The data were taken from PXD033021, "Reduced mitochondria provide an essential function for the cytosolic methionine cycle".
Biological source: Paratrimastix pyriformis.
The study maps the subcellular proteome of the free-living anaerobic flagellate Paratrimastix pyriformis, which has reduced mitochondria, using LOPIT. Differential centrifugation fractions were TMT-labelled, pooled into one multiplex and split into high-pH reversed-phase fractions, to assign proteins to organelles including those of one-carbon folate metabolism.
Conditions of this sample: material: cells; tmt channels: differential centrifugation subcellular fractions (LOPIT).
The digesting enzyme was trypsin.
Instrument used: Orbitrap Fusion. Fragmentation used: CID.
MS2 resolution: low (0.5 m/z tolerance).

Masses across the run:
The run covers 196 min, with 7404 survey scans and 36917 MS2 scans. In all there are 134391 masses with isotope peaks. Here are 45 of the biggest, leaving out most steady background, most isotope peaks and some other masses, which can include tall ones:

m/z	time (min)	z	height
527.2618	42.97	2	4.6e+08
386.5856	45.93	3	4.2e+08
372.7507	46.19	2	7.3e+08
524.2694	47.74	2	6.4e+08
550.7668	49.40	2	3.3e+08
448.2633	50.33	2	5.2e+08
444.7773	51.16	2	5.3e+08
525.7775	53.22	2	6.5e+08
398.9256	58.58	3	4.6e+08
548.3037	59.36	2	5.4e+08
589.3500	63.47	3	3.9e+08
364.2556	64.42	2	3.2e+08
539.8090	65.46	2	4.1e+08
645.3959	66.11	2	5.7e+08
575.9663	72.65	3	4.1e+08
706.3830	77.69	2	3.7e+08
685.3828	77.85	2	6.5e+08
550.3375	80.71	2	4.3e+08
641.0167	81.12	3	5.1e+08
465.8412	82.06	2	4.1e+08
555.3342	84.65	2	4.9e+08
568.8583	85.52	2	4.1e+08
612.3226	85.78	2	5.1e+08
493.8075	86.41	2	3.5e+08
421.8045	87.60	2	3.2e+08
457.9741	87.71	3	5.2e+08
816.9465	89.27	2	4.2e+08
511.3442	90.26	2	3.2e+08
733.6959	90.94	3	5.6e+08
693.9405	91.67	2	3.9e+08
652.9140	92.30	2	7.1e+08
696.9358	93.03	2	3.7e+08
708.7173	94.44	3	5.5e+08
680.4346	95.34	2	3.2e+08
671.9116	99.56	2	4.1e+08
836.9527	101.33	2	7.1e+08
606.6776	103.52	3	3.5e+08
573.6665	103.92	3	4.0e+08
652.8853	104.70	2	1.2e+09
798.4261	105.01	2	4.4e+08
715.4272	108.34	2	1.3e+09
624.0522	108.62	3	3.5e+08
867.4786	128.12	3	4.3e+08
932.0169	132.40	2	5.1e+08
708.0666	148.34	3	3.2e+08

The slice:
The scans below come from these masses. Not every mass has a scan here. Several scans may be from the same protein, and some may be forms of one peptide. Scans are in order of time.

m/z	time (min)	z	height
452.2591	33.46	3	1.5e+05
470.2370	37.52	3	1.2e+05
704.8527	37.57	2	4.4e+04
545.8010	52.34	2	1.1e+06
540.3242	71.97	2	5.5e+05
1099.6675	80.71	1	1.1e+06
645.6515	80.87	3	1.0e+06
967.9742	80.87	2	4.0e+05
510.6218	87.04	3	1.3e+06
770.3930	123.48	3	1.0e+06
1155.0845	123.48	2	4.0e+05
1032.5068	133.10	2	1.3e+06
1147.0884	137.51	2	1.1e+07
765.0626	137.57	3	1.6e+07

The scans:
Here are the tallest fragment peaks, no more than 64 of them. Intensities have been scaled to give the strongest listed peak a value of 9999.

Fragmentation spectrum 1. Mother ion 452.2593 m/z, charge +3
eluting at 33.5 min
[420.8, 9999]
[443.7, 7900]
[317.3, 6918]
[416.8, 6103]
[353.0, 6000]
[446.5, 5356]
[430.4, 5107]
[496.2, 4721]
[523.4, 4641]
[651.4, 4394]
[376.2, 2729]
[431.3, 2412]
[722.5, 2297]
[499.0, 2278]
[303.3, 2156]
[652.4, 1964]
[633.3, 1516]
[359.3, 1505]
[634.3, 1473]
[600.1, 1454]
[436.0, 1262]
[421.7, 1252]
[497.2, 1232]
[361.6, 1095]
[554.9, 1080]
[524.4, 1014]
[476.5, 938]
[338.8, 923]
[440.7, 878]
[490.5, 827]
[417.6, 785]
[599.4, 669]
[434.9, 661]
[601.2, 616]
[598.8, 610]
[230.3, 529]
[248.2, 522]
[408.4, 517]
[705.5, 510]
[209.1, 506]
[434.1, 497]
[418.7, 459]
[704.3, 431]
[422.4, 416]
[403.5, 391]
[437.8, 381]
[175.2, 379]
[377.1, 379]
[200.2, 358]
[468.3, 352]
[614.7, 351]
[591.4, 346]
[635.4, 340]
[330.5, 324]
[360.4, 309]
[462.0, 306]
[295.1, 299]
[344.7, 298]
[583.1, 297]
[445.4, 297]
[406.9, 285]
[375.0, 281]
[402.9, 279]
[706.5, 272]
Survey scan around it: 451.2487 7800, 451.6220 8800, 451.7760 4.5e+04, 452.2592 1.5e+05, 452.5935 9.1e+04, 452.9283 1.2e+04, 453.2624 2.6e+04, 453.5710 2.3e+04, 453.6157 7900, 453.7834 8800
Matched peaks: nothing assigned
Matches: not identified

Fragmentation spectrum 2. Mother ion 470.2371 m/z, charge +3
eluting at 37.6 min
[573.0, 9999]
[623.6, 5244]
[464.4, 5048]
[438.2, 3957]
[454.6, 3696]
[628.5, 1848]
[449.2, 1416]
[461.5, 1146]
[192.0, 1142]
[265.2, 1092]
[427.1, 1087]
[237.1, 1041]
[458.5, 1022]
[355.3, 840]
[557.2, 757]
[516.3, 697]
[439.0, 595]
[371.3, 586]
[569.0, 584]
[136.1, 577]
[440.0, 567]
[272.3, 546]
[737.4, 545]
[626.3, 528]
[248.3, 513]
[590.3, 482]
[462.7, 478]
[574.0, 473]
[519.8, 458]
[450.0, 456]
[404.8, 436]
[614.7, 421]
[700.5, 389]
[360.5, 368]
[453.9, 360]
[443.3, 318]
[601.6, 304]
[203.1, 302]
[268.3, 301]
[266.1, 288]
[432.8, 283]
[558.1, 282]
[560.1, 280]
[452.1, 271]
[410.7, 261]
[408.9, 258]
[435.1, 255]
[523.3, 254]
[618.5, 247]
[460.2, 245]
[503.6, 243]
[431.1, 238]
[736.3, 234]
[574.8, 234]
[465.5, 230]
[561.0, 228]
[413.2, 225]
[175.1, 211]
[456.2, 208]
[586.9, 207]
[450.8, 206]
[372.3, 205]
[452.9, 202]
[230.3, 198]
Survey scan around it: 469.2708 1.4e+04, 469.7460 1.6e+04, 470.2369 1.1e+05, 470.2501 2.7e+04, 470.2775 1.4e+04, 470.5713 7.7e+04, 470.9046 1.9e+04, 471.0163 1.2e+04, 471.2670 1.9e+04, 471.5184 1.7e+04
Matched peaks: 175.1 y1; 237.1 a2; 265.2 b2; 272.3 y2; 371.3 y3; 372.3 y3 13C; 427.1 b7(2+); 438.2 y8(2+); 464.4 precursor-H2O(3+); 573.0 y10(2+); 623.6 y11(2+)
Matches:
* YTNRPGYGEVPR (very strong, 98%)
From: Flagellar associated protein (PAPYR_10843, A0ABQ8U541)

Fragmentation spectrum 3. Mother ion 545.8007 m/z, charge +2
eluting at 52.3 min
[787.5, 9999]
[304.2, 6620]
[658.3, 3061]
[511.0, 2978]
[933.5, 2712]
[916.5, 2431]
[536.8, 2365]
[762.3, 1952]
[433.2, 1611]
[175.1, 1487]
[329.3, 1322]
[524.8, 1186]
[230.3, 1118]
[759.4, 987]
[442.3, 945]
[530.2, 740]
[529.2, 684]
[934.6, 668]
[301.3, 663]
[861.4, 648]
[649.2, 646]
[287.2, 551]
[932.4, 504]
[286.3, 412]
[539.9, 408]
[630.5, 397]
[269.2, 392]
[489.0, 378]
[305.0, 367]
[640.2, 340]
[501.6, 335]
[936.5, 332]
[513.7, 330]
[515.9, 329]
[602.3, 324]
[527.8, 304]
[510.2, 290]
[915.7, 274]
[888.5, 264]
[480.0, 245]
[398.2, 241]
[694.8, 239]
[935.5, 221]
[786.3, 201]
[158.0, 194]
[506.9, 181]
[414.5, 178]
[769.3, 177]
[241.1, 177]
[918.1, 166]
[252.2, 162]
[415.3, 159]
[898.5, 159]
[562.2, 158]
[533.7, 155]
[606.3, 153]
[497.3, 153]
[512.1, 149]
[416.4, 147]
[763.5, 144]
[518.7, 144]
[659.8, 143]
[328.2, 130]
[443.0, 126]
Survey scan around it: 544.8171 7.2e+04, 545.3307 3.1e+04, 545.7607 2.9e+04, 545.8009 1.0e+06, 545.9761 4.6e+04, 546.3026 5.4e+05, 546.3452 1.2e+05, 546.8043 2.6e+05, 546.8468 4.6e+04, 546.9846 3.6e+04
Matched peaks: 175.1 y1; 287.2 y2-NH3; 301.3 a1; 304.2 y2; 329.3 b1; 433.2 y3; 442.3 b2; 529.2 b3; 536.8 precursor-H2O(2+); 630.5 a4; 649.2 y5; 658.3 b4; 759.4 a5; 762.3 y6; 763.5 y6 13C; 787.5 b5; 888.5 a6; 916.5 b6
Matches:
* (+229.16)-VLSEEER (very strong, 99%)
From: Flagellar associated protein (PAPYR_10843, A0ABQ8U541)

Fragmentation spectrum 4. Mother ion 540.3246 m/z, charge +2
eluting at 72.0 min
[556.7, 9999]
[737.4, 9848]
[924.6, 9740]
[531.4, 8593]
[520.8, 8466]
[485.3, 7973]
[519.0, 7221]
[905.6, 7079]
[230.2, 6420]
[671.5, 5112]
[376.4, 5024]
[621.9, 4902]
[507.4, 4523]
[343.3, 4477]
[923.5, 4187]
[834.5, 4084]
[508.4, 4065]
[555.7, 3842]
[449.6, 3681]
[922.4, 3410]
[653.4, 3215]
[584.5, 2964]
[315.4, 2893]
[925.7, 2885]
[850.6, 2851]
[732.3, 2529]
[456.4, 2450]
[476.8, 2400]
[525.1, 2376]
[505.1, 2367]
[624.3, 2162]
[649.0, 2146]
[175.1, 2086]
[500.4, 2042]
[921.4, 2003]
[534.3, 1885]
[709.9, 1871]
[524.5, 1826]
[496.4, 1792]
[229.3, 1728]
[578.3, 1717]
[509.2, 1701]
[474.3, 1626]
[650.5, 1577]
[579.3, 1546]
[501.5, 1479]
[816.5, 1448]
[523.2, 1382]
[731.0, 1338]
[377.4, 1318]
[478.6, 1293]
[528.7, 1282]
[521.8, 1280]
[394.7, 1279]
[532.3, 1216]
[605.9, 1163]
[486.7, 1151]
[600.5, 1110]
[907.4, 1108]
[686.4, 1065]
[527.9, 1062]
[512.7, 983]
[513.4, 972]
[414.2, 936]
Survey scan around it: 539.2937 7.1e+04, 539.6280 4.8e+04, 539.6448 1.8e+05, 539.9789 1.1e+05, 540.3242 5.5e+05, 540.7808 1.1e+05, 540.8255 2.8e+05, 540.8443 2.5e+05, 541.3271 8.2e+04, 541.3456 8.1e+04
Matched peaks: nothing assigned
Matches: no peptide assigned

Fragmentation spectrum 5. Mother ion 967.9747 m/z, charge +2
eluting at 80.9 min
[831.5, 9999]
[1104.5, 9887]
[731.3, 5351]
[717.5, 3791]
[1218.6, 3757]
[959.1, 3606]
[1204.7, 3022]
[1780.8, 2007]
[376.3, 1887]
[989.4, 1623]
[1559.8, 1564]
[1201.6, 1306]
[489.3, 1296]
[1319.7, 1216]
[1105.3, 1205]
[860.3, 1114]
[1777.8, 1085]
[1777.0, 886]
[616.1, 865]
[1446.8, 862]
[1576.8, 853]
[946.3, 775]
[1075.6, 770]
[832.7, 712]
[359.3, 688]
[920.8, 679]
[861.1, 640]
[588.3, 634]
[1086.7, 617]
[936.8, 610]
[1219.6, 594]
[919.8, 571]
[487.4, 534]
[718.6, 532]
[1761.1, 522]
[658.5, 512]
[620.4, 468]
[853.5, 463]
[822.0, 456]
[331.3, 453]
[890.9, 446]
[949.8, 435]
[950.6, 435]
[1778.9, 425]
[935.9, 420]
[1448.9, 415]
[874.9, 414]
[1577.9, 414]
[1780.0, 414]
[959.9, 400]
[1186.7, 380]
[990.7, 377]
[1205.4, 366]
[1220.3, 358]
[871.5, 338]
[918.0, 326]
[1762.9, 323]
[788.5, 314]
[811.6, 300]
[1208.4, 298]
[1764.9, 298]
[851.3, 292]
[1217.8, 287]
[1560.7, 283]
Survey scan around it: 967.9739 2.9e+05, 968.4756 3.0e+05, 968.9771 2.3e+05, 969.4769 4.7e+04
Matched peaks: 331.3 a1; 376.3 y1; 487.4 b2; 489.3 y2; 588.3 a3; 620.4 y3; 717.5 y4; 718.6 y4 13C; 731.3 b4; 831.5 y5; 832.7 y5 13C; 860.3 b5; 861.1 b5 13C; 959.1 precursor-H2O(2+); 989.4 b6; 1075.6 y7; 1104.5 b7; 1105.3 b7 13C; 1186.7 y8-H2O; 1201.6 b8-NH3; 1204.7 y8; 1218.6 b8; 1219.6 b8 13C; 1319.7 y9; 1446.8 b10; 1448.9 y10; 1559.8 b11; 1560.7 b11 13C; 1576.8 y11; 1577.9 y11 13C
Matches:
* (+229.16)-EQEDEEDNPMLK(+229.16) (very strong, 99%)
From: Ribosome biogenesis protein NOP53 (PAPYR_1281, A0ABQ8UVH8)

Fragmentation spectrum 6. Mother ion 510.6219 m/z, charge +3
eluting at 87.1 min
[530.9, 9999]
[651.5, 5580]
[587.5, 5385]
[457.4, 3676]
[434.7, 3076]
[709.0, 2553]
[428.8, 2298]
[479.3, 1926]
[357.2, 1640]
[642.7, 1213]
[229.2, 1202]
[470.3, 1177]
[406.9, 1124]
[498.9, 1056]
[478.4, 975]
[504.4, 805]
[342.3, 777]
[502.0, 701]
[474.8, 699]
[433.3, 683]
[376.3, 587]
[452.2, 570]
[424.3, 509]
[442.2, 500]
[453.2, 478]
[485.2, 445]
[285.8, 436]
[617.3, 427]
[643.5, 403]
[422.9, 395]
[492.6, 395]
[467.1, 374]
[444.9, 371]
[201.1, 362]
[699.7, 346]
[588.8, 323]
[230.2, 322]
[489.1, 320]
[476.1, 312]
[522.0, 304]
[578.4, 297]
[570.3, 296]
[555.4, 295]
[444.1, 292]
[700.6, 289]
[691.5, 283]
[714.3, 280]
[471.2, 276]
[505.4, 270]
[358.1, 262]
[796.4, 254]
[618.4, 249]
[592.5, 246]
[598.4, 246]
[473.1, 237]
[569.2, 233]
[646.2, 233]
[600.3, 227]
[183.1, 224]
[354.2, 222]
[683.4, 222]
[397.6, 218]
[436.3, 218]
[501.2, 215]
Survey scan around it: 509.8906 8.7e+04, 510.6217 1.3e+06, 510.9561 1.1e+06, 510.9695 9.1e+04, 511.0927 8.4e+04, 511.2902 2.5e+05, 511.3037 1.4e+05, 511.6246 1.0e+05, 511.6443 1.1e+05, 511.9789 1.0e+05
Matched peaks: 201.1 a2; 229.2 b2; 357.2 b3; 358.1 b3 13C; 376.3 y1; 406.9 y5(2+); 433.3 y2; 434.7 y9(3+); 452.2 b4-H2O; 457.4 y6(2+); 470.3 b4; 471.2 b4 13C; 530.9 y7(2+); 570.3 y3; 587.5 y8(2+); 617.3 b5; 651.5 y9(2+); 683.4 y4; 709.0 y10(2+)
Matches:
* LDQLFTELHGK(+229.16) (very strong, 99%)
From: Large subunit ribosomal protein LP2 (PAPYR_6855, A0ABQ8UFR8)

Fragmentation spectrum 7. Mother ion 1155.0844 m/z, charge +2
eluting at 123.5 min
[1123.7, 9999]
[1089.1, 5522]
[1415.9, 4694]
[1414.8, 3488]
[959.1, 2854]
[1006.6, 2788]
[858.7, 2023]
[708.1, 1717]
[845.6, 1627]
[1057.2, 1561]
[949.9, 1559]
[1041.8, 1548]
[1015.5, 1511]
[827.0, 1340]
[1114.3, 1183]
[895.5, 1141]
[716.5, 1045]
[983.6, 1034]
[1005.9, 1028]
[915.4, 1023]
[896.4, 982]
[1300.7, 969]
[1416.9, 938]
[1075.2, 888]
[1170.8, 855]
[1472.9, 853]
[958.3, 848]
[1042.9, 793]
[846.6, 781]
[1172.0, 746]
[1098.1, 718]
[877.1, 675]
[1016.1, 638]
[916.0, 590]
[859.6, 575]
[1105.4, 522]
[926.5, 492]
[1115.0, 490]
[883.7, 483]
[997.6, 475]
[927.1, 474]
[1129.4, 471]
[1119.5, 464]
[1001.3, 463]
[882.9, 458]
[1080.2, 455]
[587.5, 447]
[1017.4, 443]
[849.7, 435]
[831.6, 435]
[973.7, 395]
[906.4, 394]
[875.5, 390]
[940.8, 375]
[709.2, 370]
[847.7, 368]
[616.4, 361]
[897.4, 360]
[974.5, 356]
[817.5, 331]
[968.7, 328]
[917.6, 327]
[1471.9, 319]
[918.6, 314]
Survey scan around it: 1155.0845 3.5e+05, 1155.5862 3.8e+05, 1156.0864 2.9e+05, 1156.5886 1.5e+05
Matched peaks: 587.5 b1; 708.1 b8(2+); 716.5 b2; 817.5 a3; 845.6 b3; 846.6 b3 13C; 858.7 b11(2+); 895.5 y8; 1041.8 b5; 1042.9 b5 13C; 1170.8 b6; 1172.0 b6 13C; 1414.8 b8; 1471.9 b9
Matches:
* (+229.16)-K(+229.16)EEPVEEDGPM(+15.99)LSLFD (very strong, 99%)
From: Large subunit ribosomal protein LP2 (PAPYR_6855, A0ABQ8UFR8)

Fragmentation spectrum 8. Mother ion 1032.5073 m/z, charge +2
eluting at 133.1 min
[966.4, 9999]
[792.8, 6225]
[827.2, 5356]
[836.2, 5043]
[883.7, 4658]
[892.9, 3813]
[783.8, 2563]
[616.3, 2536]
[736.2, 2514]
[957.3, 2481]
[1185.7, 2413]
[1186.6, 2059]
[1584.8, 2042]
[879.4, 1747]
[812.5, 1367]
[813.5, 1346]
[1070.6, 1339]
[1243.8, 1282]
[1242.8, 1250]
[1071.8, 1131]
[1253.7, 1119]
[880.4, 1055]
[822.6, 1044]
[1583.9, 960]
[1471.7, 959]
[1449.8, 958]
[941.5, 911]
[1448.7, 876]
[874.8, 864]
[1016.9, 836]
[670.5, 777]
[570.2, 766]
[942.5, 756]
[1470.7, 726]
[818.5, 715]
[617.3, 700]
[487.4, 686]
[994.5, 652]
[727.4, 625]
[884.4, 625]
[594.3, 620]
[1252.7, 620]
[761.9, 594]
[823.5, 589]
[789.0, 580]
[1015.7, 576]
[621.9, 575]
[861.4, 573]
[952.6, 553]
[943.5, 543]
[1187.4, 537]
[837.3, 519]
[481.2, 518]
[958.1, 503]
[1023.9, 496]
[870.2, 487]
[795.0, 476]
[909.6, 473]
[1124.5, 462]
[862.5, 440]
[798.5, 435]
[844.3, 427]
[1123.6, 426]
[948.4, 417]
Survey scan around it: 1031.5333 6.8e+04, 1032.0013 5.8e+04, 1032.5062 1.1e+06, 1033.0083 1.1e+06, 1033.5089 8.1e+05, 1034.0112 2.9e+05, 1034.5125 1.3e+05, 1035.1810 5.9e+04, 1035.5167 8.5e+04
Matched peaks: 481.2 y4; 487.4 b2; 594.3 y5; 616.3 b3; 617.3 b3 13C; 736.2 b11(2+); 792.8 b12(2+); 812.5 b5; 822.6 y7; 823.5 y7 13C; 827.2 b13-H2O(2+); 836.2 b13(2+); 861.4 y8-H2O; 879.4 y8; 880.4 y8 13C; 883.7 b14-H2O(2+); 892.9 b14(2+); 941.5 b6; 966.4 b15(2+); 994.5 y9; 1070.6 b7; 1071.8 b7 13C; 1123.6 y10; 1185.7 b8; 1186.6 b8 13C; 1242.8 b9; 1252.7 y11; 1448.7 y13; 1449.8 y13 13C; 1470.7 b11; 1583.9 b12
Matches:
* (+229.16)-KEEPVEEDGPMLSLFD (moderate, 70%)
* K(+229.16)EEPVEEDGPMLSLFD (very weak, 25%)
The peaks do not settle the modification site.
From: Large subunit ribosomal protein LP2 (PAPYR_6855, A0ABQ8UFR8)

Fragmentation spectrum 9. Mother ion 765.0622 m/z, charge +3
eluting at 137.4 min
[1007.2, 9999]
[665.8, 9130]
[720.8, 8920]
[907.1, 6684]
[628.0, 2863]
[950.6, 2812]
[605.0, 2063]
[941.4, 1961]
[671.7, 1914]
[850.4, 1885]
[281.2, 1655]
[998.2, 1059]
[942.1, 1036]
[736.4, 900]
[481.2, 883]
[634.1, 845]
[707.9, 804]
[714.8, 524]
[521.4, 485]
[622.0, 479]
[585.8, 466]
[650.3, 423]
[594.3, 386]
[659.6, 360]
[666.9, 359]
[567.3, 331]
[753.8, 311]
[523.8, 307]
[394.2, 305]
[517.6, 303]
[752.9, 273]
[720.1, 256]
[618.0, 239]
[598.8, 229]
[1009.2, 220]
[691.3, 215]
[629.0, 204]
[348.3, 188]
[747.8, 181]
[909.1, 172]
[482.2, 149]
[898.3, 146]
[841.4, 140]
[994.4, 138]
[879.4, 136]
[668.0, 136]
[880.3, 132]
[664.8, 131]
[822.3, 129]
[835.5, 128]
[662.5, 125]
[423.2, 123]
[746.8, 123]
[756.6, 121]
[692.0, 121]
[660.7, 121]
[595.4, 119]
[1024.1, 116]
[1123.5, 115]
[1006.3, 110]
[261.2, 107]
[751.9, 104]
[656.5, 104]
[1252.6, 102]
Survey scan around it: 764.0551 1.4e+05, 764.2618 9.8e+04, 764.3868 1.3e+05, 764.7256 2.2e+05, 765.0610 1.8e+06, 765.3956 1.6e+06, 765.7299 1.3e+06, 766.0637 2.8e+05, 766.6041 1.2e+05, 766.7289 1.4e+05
Matched peaks: 281.2 y2; 394.2 y3; 481.2 y4; 482.2 y4 13C; 521.4 b5(2+); 585.8 b6(2+); 594.3 y5; 595.4 y5 13C; 618.0 y11-H2O(2+); 650.3 b7(2+); 707.9 b8(2+); 736.4 b9(2+); 850.4 b11(2+); 907.1 b12(2+); 941.4 b13-H2O(2+); 950.6 b13(2+); 998.2 b14-H2O(2+); 1007.2 b14(2+)
Matches:
* (+229.16)-K(+229.16)EEPVEEDGPMLSLFD (very strong, 99%)
From: Large subunit ribosomal protein LP2 (PAPYR_6855, A0ABQ8UFR8)

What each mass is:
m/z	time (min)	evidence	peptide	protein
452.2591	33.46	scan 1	no label	-
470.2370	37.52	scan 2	YTNRPGYGEVPR	Flagellar associated protein (A0ABQ8U541)
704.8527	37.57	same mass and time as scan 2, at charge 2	YTNRPGYGEVPR	Flagellar associated protein (A0ABQ8U541)
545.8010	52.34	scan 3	(+229.16)-VLSEEER	Flagellar associated protein (A0ABQ8U541)
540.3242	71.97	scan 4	no label	-
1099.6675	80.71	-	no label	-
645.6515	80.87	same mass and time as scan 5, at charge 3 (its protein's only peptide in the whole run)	(+229.16)-EQEDEEDNPMLK(+229.16)	Ribosome biogenesis protein NOP53 (A0ABQ8UVH8) (rests on one peptide)
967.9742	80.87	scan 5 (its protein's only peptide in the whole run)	(+229.16)-EQEDEEDNPMLK(+229.16)	Ribosome biogenesis protein NOP53 (A0ABQ8UVH8) (rests on one peptide)
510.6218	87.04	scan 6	LDQLFTELHGK(+229.16)	Large subunit ribosomal protein LP2 (A0ABQ8UFR8)
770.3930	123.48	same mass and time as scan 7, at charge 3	(+229.16)-K(+229.16)EEPVEEDGPM(+15.99)LSLFD	Large subunit ribosomal protein LP2 (A0ABQ8UFR8)
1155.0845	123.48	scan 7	(+229.16)-K(+229.16)EEPVEEDGPM(+15.99)LSLFD	Large subunit ribosomal protein LP2 (A0ABQ8UFR8)
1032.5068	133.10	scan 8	(+229.16)-KEEPVEEDGPMLSLFD (site uncertain)	Large subunit ribosomal protein LP2 (A0ABQ8UFR8)
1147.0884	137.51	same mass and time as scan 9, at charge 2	(+229.16)-K(+229.16)EEPVEEDGPMLSLFD	Large subunit ribosomal protein LP2 (A0ABQ8UFR8)
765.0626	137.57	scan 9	(+229.16)-K(+229.16)EEPVEEDGPMLSLFD	Large subunit ribosomal protein LP2 (A0ABQ8UFR8)

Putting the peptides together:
- Scans 2 and 3: 2 peptides of Flagellar associated protein (PAPYR_10843, A0ABQ8U541). These scans cover residues 120-131 and 164-170 of its 238 residues.
- Scans 6, 7, 8 and 9: 2 peptides of Large subunit ribosomal protein LP2 (PAPYR_6855, A0ABQ8UFR8). These scans cover residues 112-122 and 170-185 of its 185 residues.